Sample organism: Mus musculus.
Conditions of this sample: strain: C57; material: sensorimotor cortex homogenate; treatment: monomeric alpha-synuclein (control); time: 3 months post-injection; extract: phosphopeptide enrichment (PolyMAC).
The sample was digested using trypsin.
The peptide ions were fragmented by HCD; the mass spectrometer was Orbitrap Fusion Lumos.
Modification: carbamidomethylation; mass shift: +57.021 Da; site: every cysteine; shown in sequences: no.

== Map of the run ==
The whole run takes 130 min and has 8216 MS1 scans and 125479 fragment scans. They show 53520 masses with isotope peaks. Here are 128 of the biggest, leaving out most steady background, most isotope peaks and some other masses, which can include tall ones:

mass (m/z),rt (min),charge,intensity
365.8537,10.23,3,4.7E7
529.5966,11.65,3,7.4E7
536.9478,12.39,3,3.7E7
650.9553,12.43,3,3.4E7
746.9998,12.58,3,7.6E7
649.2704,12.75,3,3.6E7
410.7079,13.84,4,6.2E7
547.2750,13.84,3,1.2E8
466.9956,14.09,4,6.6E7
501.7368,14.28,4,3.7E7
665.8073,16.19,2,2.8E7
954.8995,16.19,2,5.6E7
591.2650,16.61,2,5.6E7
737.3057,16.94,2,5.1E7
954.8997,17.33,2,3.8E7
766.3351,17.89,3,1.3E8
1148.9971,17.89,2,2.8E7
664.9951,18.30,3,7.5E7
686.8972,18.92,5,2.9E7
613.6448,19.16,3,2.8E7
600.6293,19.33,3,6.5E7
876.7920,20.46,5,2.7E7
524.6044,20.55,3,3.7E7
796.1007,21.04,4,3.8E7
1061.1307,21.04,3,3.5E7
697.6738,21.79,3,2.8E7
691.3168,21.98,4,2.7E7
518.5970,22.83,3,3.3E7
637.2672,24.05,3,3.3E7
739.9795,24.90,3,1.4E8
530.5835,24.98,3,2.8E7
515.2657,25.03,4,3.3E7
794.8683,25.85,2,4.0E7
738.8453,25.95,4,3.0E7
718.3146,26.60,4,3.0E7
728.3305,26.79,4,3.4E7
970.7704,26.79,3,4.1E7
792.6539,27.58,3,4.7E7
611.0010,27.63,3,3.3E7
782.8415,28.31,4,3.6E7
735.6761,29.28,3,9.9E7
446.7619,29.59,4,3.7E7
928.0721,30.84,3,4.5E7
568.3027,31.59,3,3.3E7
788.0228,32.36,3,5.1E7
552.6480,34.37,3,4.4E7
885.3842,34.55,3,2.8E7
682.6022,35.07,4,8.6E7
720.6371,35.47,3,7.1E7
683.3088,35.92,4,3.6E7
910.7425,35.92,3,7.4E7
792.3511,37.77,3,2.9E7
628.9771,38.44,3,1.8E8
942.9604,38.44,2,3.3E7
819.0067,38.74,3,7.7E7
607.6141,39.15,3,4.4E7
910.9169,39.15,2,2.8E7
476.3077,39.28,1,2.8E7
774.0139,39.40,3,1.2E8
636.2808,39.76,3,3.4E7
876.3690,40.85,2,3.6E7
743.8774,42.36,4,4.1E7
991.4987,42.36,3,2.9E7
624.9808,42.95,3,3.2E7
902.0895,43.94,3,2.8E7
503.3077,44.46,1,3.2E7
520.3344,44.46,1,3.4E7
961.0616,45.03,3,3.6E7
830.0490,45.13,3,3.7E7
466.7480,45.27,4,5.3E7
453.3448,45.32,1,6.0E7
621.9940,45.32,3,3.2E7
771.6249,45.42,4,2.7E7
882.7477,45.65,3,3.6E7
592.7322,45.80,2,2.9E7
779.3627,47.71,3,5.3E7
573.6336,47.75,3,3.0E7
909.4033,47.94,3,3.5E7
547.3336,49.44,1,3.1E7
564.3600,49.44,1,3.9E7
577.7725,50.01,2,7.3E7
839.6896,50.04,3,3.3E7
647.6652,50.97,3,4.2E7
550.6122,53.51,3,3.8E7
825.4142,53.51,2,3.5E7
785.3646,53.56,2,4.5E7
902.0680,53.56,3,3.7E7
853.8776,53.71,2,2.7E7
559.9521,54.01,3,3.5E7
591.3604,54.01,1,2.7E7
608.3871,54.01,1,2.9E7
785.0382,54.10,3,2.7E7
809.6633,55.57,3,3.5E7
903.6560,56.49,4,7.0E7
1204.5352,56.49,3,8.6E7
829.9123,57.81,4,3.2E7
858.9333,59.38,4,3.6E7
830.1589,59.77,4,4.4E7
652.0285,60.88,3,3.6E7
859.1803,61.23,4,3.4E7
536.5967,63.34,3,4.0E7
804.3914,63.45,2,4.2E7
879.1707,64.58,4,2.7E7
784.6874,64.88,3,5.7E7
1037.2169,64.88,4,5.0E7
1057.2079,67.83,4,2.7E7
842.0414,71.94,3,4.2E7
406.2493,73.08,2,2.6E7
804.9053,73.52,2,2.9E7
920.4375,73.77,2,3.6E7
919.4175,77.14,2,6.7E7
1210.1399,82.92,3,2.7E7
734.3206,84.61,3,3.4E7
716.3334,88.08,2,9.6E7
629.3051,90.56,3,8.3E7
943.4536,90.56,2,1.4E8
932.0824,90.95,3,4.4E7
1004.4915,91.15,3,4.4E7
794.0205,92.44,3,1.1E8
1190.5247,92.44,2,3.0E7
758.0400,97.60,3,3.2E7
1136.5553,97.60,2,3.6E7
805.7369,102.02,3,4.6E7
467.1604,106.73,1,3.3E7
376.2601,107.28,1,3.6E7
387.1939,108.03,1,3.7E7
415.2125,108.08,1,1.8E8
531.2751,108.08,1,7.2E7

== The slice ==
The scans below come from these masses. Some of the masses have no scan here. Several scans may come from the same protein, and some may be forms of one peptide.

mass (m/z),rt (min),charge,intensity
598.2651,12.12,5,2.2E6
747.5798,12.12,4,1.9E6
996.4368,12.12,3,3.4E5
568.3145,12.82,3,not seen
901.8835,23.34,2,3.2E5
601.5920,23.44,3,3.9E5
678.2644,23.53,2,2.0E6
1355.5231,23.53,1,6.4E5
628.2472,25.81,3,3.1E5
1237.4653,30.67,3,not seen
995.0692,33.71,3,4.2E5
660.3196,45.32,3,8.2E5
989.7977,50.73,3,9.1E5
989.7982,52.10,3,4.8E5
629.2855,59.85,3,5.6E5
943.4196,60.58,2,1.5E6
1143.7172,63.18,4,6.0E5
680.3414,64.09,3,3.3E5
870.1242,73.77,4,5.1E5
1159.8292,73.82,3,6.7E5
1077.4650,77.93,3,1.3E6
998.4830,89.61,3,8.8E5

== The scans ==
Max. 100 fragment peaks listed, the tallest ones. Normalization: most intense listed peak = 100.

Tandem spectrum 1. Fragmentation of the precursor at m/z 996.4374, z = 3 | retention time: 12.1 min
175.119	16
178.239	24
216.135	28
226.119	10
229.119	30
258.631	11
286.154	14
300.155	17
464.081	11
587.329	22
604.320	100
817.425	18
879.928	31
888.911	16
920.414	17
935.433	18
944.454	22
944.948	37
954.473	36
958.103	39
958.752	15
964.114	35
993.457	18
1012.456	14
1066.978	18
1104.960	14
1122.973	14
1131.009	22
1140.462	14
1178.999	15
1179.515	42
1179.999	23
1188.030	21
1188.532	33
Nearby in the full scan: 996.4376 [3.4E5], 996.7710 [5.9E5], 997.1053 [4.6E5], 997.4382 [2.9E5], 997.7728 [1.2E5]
Peptide call: IDASKNEEDEGHSNSS[+79.9663]PRHTEAAAAQR [likely] / IDASKNEEDEGHS[+79.9663]NSSPRHTEAAAAQR [unlikely]
Ion assignments (best match):
* 604.320 = y11 2+
* 944.948 = y18-H3PO4 2+ iso1
* 954.473 = y9
* 1188.532 = y22-H3PO4 2+ iso1
* 879.928 = y17-H3PO4 2+
* 229.119 = b2
* 216.135 = SK internal
* 1179.999 = y21 2+
* 587.329 = y6
* 1131.009 = y21-H3PO4 2+
* 944.454 = y18-H3PO4 2+
* 1188.030 = y22-H3PO4 2+
* 817.425 = y8
* 300.155 = b3
* 920.414 = y17-NH3 2+
* 175.119 = y1
* 286.154 = y2-NH3

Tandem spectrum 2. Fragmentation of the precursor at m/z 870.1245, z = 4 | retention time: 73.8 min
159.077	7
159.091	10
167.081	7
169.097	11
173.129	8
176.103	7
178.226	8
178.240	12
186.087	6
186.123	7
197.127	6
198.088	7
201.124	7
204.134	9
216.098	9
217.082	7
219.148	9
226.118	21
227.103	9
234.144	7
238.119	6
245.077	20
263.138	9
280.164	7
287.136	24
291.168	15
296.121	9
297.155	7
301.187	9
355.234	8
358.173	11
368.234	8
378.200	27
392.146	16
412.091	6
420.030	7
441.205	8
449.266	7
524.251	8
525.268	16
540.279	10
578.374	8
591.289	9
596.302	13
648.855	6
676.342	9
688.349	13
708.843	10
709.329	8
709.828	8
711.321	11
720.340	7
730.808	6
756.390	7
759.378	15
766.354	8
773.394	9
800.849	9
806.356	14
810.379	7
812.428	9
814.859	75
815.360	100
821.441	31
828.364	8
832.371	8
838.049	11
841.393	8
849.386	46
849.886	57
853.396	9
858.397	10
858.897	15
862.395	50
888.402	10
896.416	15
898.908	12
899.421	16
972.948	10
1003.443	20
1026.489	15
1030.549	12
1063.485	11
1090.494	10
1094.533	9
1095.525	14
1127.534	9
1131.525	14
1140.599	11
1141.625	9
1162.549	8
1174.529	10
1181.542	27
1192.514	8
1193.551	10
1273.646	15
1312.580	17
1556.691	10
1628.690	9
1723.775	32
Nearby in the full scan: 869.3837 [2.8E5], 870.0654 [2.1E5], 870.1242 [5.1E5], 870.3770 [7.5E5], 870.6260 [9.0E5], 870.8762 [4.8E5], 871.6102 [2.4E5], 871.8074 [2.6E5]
Peptide call: VKAS[+79.9663]PITNDGEDEFVPS[+79.9663]DGLDKDEYAFSSGK [probable]
Ion assignments:
* 849.886 = y16-H3PO4 2+ iso1
* 849.386 = y16-H3PO4 2+
* 378.200 = y4
* 1003.443 = y9
* 525.268 = y5
* 392.146 = DEF internal
* 759.378 = y7
* 291.168 = y3
* 1131.525 = y10
* 596.302 = y6
* 898.908 = y17-H3PO4 2+
* 1063.485 = b10
* 708.843 = y13 2+
* 1174.529 = b11-H2O
* 888.402 = y8
* 1628.690 = b29-H2O 2+
* 800.849 = y15-H3PO4 2+
* 204.134 = y2
* 1094.533 = b11-H3PO4
* 676.342 = b6
* 263.138 = y5 2+
* 841.393 = b16-H3PO4 2+
* 578.374 = b6-H3PO4
* 1192.514 = b11
* 368.234 = b4-H3PO4
* 766.354 = y14 2+
* 186.123 = y2-H2O

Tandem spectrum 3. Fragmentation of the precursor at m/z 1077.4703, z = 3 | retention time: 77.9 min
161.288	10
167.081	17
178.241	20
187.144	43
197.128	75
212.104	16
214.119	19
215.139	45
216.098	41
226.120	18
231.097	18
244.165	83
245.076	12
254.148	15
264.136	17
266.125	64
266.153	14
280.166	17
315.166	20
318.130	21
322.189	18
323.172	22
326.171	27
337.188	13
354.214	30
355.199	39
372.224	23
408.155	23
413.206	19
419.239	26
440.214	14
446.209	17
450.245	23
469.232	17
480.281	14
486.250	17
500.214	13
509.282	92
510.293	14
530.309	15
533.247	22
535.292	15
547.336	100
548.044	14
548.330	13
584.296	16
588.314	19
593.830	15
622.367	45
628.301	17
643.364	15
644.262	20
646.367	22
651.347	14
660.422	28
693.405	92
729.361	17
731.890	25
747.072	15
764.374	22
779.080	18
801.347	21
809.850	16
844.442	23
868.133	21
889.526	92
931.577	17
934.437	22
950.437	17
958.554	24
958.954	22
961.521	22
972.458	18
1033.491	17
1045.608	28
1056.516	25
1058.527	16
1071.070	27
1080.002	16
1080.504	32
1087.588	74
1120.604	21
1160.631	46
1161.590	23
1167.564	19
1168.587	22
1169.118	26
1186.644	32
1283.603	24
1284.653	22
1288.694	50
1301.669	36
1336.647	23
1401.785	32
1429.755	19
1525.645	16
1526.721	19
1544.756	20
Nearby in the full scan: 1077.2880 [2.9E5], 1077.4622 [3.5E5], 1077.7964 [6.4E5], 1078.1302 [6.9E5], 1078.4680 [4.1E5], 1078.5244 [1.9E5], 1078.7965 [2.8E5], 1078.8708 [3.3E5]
Peptide call: LTESMTNVLEGDS[+79.9663]MDQDVES[+79.9663]PVAIHQPK [possible] / LTESMT[+79.9663]NVLEGDSMDQDVES[+79.9663]PVAIHQPK [unlikely] / LTES[+79.9663]MTNVLEGDSMDQDVES[+79.9663]PVAIHQPK [unlikely]
Ion assignments (best match):
* 693.405 = y6
* 889.526 = y8
* 509.282 = y4
* 244.165 = y2
* 197.128 = b2-H2O
* 1087.588 = y10-H3PO4
* 622.367 = y5
* 215.139 = b2
* 187.144 = a2
* 355.199 = y3-NH3
* 354.214 = y3-H2O
* 326.171 = b3-H2O
* 1056.516 = y9
* 958.554 = y9-H3PO4
* 372.224 = y3
* 450.245 = AIHQ internal
* 646.367 = PVAIHQ internal
* 318.130 = TES internal
* 1544.756 = y14-H3PO4
* 315.166 = TNV internal
* 413.206 = b4-H2O
* 1167.564 = y10-H2O
* 1429.755 = y13-H3PO4
* 322.189 = AIH internal
* 446.209 = MTNV internal
* 593.830 = y11-H3PO4 2+
* 651.347 = y12-H3PO4 2+

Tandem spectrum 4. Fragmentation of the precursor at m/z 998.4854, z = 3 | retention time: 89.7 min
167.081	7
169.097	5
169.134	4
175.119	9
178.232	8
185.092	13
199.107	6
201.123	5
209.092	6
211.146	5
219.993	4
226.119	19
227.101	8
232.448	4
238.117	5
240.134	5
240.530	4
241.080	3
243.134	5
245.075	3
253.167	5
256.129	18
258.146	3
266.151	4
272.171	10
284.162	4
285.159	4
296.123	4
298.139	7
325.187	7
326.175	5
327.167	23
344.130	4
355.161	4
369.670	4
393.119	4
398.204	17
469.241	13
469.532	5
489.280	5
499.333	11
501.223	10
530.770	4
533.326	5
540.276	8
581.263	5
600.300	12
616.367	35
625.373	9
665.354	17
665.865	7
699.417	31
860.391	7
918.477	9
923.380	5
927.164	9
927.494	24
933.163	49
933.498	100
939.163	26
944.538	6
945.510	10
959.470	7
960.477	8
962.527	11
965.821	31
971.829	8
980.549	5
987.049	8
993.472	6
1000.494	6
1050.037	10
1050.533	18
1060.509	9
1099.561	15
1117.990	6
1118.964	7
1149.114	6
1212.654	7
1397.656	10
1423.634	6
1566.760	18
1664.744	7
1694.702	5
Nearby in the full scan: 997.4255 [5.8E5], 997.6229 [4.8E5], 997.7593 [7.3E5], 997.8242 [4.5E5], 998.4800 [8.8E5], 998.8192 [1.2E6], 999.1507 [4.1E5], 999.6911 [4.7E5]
Peptide call: MSRGS[+79.9663]VGPAPSLSELDLRPPS[+79.9663]PINLSR [possible] / MS[+79.9663]RGSVGPAPSLSELDLRPPS[+79.9663]PINLSR [unlikely]
Ion assignments (best match):
* 616.367 = y11-H3PO4 2+
* 699.417 = y6
* 965.821 = prec-H3PO4 3+
* 226.119 = GPA internal
* 256.129 = APS internal
* 1566.760 = b16-H3PO4
* 665.354 = y11 2+
* 600.300 = b6-H3PO4
* 501.223 = b5-H3PO4
* 175.119 = y1
* 1060.509 = y9
* 918.477 = b18-H3PO4 2+
* 987.049 = y18-H3PO4 2+
* 325.187 = PIN internal
* 1664.744 = b16
* 238.117 = APS-H2O internal
* 923.380 = b9
* 489.280 = y4
* 530.770 = y9 2+
* 266.151 = PAP internal

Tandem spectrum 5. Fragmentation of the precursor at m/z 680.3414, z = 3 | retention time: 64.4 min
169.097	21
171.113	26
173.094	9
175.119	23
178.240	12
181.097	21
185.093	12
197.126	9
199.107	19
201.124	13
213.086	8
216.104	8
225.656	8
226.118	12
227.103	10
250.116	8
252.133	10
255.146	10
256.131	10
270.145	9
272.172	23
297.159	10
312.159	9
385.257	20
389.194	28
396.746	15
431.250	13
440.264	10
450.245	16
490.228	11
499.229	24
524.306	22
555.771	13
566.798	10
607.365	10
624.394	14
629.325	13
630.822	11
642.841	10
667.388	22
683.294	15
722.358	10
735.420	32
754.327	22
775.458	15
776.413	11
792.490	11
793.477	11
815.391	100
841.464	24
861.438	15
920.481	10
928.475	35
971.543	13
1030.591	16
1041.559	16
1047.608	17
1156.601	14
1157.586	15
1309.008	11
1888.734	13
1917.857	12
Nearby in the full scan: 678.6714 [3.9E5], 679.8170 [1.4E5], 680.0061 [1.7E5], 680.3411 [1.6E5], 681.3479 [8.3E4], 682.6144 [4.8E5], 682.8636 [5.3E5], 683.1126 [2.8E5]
Peptide call: RY[+79.9663]SPVAKDLLGEEDIPR with an M+1 precursor [probable]
Ion assignments:
* 815.391 = y7
* 928.475 = y8
* 499.229 = b8 2+
* 272.172 = y2
* 175.119 = y1
* 754.327 = b6
* 385.257 = y3
* 1041.559 = y9
* 683.294 = b5
* 555.771 = b9 2+
* 629.325 = y5
* 490.228 = b8-H2O 2+
* 642.841 = y11 2+
* 255.146 = y2-NH3

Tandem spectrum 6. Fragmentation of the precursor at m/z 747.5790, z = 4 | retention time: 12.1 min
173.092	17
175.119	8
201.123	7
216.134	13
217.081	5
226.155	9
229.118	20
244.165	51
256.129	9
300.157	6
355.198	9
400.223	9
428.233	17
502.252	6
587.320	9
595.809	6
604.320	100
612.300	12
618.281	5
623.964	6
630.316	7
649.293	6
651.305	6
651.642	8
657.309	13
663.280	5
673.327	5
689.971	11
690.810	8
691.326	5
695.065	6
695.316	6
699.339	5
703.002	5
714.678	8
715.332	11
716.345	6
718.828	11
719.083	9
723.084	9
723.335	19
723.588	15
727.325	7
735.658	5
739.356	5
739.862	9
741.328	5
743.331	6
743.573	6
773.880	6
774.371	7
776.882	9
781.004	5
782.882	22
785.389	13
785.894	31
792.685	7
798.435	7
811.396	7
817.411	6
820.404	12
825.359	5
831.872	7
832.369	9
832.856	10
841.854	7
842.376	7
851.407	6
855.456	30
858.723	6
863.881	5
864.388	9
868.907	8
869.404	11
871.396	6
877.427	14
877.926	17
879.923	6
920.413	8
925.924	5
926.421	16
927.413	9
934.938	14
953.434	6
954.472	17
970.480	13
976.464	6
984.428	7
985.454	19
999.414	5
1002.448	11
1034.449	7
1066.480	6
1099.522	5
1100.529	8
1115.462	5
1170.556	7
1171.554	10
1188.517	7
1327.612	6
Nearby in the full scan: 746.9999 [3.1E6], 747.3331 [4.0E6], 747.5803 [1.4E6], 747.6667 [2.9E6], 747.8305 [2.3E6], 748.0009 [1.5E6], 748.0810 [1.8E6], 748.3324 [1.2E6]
Peptide call: IDASKNEEDEGHSNSS[+79.9663]PRHTEAAAAQR [probable] / IDASKNEEDEGHSNS[+79.9663]SPRHTEAAAAQR [unlikely]
Ion assignments (best match):
* 604.320 = y11 2+
* 782.882 = y15-H3PO4 2+
* 229.118 = b2
* 723.335 = prec-H3PO4 4+ iso1
* 428.233 = y4-NH3
* 954.472 = y9
* 723.588 = prec-H3PO4 4+ iso2
* 612.300 = b6-NH3
* 869.404 = b8-H2O
* 1002.448 = b9
* 723.084 = prec-H3PO4 4+
* 587.320 = y6
* 832.369 = y15 2+ iso1
* 920.413 = y25 3+
* 175.119 = y1
* 1188.517 = b11
* 201.123 = a2
* 984.428 = b9-H2O
* 841.854 = b16-H3PO4 2+
* 831.872 = y15 2+
* 300.157 = b3
* 879.923 = y17-H3PO4 2+
* 851.407 = y16-H3PO4 2+
* 1066.480 = y20-H3PO4 2+
* 817.411 = y8
* 743.331 = prec-NH3 4+
* 595.809 = y11-NH3 2+
* 699.339 = y7-NH3
* 739.356 = y14-H3PO4 2+
* 1115.462 = y20 2+
* 663.280 = b12 2+
* 741.328 = b7-NH3

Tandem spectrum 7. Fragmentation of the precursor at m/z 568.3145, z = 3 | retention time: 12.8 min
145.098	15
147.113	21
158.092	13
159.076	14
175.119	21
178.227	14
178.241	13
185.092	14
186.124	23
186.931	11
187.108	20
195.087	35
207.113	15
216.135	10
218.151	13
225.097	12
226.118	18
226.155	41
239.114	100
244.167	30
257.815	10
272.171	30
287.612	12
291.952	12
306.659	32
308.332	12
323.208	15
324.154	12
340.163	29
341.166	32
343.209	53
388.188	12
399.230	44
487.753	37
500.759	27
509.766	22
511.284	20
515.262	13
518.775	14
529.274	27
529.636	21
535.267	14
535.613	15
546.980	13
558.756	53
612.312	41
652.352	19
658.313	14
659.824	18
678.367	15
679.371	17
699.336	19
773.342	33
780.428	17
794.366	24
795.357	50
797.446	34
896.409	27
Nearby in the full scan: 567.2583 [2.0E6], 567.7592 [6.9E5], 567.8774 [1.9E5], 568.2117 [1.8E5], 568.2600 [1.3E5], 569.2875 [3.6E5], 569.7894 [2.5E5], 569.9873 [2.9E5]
Peptide call: no reliable match

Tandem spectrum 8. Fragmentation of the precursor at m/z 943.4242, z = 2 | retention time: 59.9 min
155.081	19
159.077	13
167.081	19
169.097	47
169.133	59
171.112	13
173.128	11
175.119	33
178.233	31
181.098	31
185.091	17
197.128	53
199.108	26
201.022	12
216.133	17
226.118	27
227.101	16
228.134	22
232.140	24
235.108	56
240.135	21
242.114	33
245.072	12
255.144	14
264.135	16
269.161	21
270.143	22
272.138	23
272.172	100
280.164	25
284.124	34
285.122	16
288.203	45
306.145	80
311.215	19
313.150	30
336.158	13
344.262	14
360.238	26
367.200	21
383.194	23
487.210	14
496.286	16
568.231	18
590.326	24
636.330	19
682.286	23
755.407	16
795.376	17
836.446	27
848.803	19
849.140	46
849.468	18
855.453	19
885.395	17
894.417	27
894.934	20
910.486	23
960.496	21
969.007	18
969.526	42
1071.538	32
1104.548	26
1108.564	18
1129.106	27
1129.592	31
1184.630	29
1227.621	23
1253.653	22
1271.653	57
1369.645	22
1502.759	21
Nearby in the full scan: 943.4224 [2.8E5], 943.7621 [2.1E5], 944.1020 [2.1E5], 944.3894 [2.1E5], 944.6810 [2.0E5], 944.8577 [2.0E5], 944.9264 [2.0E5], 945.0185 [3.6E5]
Peptide call: YAALSLS[+79.9663]ETS[+79.9663]LTEKGR [unlikely] / YAALSLS[+79.9663]ET[+79.9663]SLTEKGR [unlikely] / YAALSLSET[+79.9663]S[+79.9663]LTEKGR [unlikely] / YAALS[+79.9663]LSETS[+79.9663]LTEKGR [unlikely]
Ion assignments (best match):
* 306.145 = b3
* 235.108 = b2
* 175.119 = y1
* 360.238 = y3
* 232.140 = y2
* 590.326 = y5
* 682.286 = y11-NH3 2+
* 1369.645 = y12-H3PO4

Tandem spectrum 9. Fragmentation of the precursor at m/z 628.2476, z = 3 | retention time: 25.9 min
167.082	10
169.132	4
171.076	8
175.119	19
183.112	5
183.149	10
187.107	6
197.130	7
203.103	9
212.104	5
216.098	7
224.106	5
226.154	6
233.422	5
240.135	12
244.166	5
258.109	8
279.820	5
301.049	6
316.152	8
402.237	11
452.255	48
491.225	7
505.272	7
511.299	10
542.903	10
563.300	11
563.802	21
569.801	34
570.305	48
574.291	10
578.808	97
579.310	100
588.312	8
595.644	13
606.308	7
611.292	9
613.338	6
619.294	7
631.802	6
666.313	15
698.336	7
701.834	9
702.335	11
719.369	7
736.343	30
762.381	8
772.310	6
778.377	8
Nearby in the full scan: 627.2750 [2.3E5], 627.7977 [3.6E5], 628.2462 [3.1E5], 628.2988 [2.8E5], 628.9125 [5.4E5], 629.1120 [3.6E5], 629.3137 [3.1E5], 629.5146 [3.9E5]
Peptide call: NTS[+79.9663]AS[+79.9663]DEDERLSVGSR [probable] / NT[+79.9663]SAS[+79.9663]DEDERLSVGSR [unlikely]
Ion assignments (best match):
* 452.255 = y8 2+
* 175.119 = y1
* 666.313 = y12-H3PO4 2+
* 702.335 = y13-H3PO4 2+ iso1
* 574.291 = y10 2+
* 701.834 = y13-H3PO4 2+
* 505.272 = y5
* 216.098 = b2
* 631.802 = y11 2+

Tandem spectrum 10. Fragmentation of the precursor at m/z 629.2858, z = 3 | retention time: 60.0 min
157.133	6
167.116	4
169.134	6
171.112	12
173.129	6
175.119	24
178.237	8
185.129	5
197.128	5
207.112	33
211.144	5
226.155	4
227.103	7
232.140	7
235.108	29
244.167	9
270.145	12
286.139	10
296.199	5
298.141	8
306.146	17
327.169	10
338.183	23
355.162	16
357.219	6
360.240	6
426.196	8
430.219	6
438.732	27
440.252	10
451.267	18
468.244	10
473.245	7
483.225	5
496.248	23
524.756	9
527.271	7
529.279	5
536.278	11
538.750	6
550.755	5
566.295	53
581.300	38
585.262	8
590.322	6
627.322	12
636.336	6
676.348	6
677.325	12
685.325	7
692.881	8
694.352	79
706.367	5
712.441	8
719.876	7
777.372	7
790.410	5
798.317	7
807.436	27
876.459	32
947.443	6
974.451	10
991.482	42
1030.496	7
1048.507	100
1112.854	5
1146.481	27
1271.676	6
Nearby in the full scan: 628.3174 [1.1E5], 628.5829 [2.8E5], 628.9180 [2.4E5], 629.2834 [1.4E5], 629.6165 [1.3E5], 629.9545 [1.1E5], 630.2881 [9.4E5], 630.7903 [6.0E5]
Peptide call: YAALSLS[+79.9663]ETS[+79.9663]LTEKGR [possible] / YAALSLS[+79.9663]ET[+79.9663]SLTEKGR [possible] / YAALSLSET[+79.9663]S[+79.9663]LTEKGR [unlikely]
Ion assignments (best match):
* 207.112 = a2
* 235.108 = b2
* 175.119 = y1
* 306.146 = b3
* 585.262 = y10-H3PO4 2+
* 232.140 = y2
* 685.325 = y12-H3PO4 2+
* 777.372 = y14-H3PO4 2+
* 590.322 = y5
* 360.240 = y3
* 550.755 = y9 2+

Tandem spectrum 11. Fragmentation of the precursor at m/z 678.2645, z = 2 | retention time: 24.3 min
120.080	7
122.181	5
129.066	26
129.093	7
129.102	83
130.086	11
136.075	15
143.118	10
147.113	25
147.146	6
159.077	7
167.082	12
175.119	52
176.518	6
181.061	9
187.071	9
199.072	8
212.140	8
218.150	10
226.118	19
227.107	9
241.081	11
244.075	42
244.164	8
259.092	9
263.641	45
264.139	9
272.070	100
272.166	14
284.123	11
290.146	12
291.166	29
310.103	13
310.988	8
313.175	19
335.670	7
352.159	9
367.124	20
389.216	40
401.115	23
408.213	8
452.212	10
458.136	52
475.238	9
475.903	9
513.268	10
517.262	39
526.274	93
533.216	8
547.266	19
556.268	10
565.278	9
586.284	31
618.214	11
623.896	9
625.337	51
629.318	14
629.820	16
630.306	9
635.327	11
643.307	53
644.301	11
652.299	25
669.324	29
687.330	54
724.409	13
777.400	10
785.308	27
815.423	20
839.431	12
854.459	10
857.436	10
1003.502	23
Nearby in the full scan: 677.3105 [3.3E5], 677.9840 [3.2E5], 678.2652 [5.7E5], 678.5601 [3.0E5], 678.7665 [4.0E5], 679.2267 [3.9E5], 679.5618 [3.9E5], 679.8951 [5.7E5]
Peptide call: [-17.0265]-QCEGITS[+79.9663]PEGSK [probable]
Ion assignments:
* 272.070 = b2
* 129.102 = y1-H2O
* 687.330 = y7-H3PO4
* 458.136 = b4
* 244.075 = a2
* 517.262 = y5
* 586.284 = y6-H3PO4
* 291.166 = y3
* 785.308 = y7
* 147.113 = y1
* 401.115 = b3
* 130.086 = y1-NH3
* 284.123 = PEG internal
* 857.436 = y9-H3PO4

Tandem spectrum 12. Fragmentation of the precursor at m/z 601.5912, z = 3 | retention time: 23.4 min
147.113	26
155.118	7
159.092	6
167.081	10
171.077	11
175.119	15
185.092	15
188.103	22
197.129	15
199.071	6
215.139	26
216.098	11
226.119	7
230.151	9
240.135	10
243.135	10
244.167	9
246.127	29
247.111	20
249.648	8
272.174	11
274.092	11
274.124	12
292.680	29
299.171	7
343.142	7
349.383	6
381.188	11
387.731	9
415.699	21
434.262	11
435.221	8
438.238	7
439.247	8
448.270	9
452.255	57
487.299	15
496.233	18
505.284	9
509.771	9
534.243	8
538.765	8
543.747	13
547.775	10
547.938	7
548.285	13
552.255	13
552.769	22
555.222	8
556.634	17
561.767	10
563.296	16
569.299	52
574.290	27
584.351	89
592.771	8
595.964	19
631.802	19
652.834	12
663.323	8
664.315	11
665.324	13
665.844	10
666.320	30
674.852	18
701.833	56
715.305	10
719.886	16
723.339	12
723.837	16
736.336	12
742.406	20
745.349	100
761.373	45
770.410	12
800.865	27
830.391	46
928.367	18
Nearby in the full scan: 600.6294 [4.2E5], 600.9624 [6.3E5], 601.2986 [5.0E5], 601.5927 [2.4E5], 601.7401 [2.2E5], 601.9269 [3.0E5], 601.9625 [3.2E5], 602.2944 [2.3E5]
Compared with scan 9, this peptide measures about 79.97 Da lighter. Shared peaks include that scan's b2, y1, y8 2+, y10 2+ and y11 2+.
Peptide call: NTSAS[+79.9663]DEDERLSVGSR [confident]
Ion assignments:
* 745.349 = y14-H3PO4 2+
* 452.255 = y8 2+
* 701.833 = y13-H3PO4 2+
* 666.320 = y12-H3PO4 2+
* 574.290 = y10 2+
* 188.103 = a2
* 631.802 = y11 2+
* 175.119 = y1
* 216.098 = b2
* 715.305 = y12 2+
* 387.731 = y7 2+
* 509.771 = y9 2+
* 199.071 = b2-NH3

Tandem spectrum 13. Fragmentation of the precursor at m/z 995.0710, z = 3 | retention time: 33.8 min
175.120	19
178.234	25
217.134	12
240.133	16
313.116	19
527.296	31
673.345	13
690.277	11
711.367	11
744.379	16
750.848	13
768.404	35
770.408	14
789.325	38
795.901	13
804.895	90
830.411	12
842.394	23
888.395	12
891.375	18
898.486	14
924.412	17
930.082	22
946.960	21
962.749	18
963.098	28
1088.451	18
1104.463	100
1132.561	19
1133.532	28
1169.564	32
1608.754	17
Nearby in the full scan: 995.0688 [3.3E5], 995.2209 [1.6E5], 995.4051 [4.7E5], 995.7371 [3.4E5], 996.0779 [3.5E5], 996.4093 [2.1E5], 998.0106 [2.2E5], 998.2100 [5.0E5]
Peptide call: RLDCEDVTDPSTEHS[+79.9663]S[+79.9663]PEGPSPGPTR [possible] / RLDCEDVTDPS[+79.9663]TEHSS[+79.9663]PEGPSPGPTR [unlikely] / RLDCEDVTDPS[+79.9663]TEHS[+79.9663]SPEGPSPGPTR [unlikely] / RLDCEDVTDPST[+79.9663]EHSS[+79.9663]PEGPSPGPTR [unlikely]
Ion assignments (best match):
* 1104.463 = b9
* 789.325 = b6
* 768.404 = y8
* 527.296 = y5
* 175.120 = y1
* 891.375 = y17-H3PO4 2+
* 888.395 = b7

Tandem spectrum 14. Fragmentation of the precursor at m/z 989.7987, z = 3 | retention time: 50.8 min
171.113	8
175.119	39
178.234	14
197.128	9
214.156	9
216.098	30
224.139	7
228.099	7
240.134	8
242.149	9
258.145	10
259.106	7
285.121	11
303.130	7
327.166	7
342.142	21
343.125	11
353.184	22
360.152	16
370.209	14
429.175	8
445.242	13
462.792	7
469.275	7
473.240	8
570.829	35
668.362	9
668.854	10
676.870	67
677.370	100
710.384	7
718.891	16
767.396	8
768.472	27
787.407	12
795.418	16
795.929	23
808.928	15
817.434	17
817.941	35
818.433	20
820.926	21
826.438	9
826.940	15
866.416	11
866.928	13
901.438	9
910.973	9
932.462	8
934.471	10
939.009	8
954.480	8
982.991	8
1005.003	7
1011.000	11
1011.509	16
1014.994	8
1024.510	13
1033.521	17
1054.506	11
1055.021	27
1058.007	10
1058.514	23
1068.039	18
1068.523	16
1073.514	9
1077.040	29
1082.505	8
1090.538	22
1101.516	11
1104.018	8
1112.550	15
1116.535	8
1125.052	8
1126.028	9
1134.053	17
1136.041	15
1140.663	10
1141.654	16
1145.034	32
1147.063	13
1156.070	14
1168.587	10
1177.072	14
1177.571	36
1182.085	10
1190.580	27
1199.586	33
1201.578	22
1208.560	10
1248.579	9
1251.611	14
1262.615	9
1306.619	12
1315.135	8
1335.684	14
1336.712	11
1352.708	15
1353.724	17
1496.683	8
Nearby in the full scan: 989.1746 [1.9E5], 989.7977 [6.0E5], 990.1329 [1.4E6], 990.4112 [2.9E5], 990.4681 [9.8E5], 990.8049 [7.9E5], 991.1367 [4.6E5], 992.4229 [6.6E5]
Peptide call: TNSGISSASGGSTEPTT[+79.9663]PDSERPAQALLR [possible] / TNSGISSASGGSTEPT[+79.9663]TPDSERPAQALLR [unlikely]
Ion assignments (best match):
* 677.370 = y12 2+ iso1
* 676.870 = y12 2+
* 175.119 = y1
* 570.829 = y10 2+
* 216.098 = b2
* 768.472 = y7
* 342.142 = b4-H2O
* 817.434 = y15-H3PO4 2+
* 360.152 = b4
* 1352.708 = y12
* 1335.684 = y12-NH3
* 445.242 = a5
* 866.416 = y15 2+
* 343.125 = b4-NH3
* 285.121 = b3-H2O
* 258.145 = SGI internal
* 1140.663 = y10
* 668.362 = y12-NH3 2+
* 1116.535 = y21-H2O 2+
* 240.134 = SGI-H2O internal
* 473.240 = b5
* 303.130 = b3
* 259.106 = NSG internal
* 462.792 = y8 2+

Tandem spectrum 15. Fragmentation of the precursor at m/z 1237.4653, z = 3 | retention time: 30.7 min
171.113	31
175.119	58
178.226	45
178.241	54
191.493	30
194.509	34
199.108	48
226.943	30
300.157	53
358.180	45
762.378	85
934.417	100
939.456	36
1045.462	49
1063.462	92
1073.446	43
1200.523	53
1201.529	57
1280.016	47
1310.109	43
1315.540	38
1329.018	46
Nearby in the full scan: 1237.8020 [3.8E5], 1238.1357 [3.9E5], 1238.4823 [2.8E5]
Peptide call: TPTPLM[+15.9949]ANDS[+79.9663]TETS[+79.9663]EAGEEEEDHEGDSENKER [unlikely] / TPTPLM[+15.9949]ANDS[+79.9663]T[+79.9663]ETSEAGEEEEDHEGDSENKER [unlikely] / TPTPLM[+15.9949]ANDS[+79.9663]TET[+79.9663]SEAGEEEEDHEGDSENKER [unlikely] / TPTPLM[+15.9949]ANDST[+79.9663]ETS[+79.9663]EAGEEEEDHEGDSENKER [unlikely]
Ion assignments (best match):
* 934.417 = y8
* 1063.462 = y9
* 762.378 = y6
* 175.119 = y1
* 1201.529 = y10 iso1
* 1200.523 = y10
* 300.157 = b3
* 1045.462 = y9-H2O
* 199.108 = b2
* 358.180 = PLM[+15.9949] internal
* 1315.540 = y11
* 171.113 = a2

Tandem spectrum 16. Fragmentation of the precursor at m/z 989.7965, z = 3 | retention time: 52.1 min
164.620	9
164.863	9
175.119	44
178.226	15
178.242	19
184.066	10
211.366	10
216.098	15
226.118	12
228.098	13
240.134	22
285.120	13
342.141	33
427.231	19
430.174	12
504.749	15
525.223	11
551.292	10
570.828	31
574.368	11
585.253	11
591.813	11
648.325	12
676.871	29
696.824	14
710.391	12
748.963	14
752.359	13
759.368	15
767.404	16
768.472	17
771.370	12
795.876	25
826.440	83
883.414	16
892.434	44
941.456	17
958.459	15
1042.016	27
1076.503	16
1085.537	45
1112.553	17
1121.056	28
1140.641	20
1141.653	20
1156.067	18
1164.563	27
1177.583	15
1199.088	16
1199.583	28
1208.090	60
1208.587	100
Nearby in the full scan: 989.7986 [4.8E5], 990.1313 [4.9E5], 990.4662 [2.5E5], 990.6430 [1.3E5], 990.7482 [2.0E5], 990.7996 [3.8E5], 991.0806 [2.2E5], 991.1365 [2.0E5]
Peptide call: TNS[+79.9663]GISSASGGSTEPTTPDSERPAQALLR [likely] / TNSGIS[+79.9663]SASGGSTEPTTPDSERPAQALLR [unlikely]
Ion assignments (best match):
* 1208.587 = y24 2+ iso1
* 826.440 = y15 2+
* 1208.090 = y24 2+
* 1085.537 = y21 2+
* 175.119 = y1
* 342.141 = b4-H3PO4
* 570.828 = y10 2+
* 676.871 = y12 2+
* 1121.056 = y22 2+
* 1199.583 = y24-NH3 2+
* 1164.563 = y23 2+
* 1042.016 = y20 2+
* 1141.653 = y10 iso1
* 1140.641 = y10
* 1156.067 = y23-NH3 2+
* 768.472 = y7
* 1112.553 = y22-NH3 2+
* 1199.088 = y24-H2O 2+
* 216.098 = b2
* 285.120 = b3-H3PO4

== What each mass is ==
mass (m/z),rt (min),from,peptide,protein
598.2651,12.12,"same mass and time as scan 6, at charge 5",IDASKNEEDEGHSNSS[+79.9663]PRHTEAAAAQR (site uncertain),Hnrnpd
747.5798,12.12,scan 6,IDASKNEEDEGHSNSS[+79.9663]PRHTEAAAAQR (site uncertain),Hnrnpd
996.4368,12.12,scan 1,IDASKNEEDEGHSNSS[+79.9663]PRHTEAAAAQR (site uncertain),Hnrnpd
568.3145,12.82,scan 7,unknown,-
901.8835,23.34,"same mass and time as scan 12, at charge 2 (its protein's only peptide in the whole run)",NTSAS[+79.9663]DEDERLSVGSR,Lrrfip1 (or a close relative) (rests on one peptide)
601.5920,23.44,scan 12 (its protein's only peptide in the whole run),NTSAS[+79.9663]DEDERLSVGSR,Lrrfip1 (or a close relative) (rests on one peptide)
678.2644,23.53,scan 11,[-17.0265]-QCEGITS[+79.9663]PEGSK,Ppme1
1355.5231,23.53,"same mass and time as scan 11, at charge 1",[-17.0265]-QCEGITS[+79.9663]PEGSK,Ppme1
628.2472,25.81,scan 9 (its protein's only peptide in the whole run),NTS[+79.9663]AS[+79.9663]DEDERLSVGSR (site uncertain),Lrrfip1 (or a close relative) (rests on one peptide)
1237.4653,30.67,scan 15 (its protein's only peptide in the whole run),TPTPLM[+15.9949]ANDS[+79.9663]TETS[+79.9663]EAGEEEEDHEGDSENKER (only a guess),"Vat1l, if the peptide is right (rests on one peptide)"
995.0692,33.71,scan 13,RLDCEDVTDPSTEHS[+79.9663]S[+79.9663]PEGPSPGPTR (only a guess),"Tmem200c, if the peptide is right"
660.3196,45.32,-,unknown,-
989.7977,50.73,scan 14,TNSGISSASGGSTEPTT[+79.9663]PDSERPAQALLR (uncertain),"Ralgapb, if the peptide is right"
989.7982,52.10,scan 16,TNS[+79.9663]GISSASGGSTEPTTPDSERPAQALLR (site uncertain),Ralgapb
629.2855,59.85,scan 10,YAALSLS[+79.9663]ETS[+79.9663]LTEKGR (site uncertain),Ajm1
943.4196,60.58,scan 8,YAALSLS[+79.9663]ETS[+79.9663]LTEKGR (only a guess),"Ajm1, if the peptide is right"
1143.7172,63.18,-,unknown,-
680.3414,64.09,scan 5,RY[+79.9663]SPVAKDLLGEEDIPR with an M+1 precursor,Dlg4
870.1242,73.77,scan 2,VKAS[+79.9663]PITNDGEDEFVPS[+79.9663]DGLDKDEYAFSSGK,Top2b
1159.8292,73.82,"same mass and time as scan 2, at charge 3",VKAS[+79.9663]PITNDGEDEFVPS[+79.9663]DGLDKDEYAFSSGK,Top2b
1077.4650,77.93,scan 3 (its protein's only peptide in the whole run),LTESMTNVLEGDS[+79.9663]MDQDVES[+79.9663]PVAIHQPK (site uncertain),Kcnj6 (rests on one peptide)
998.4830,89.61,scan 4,MSRGS[+79.9663]VGPAPSLSELDLRPPS[+79.9663]PINLSR (site uncertain),Prrt3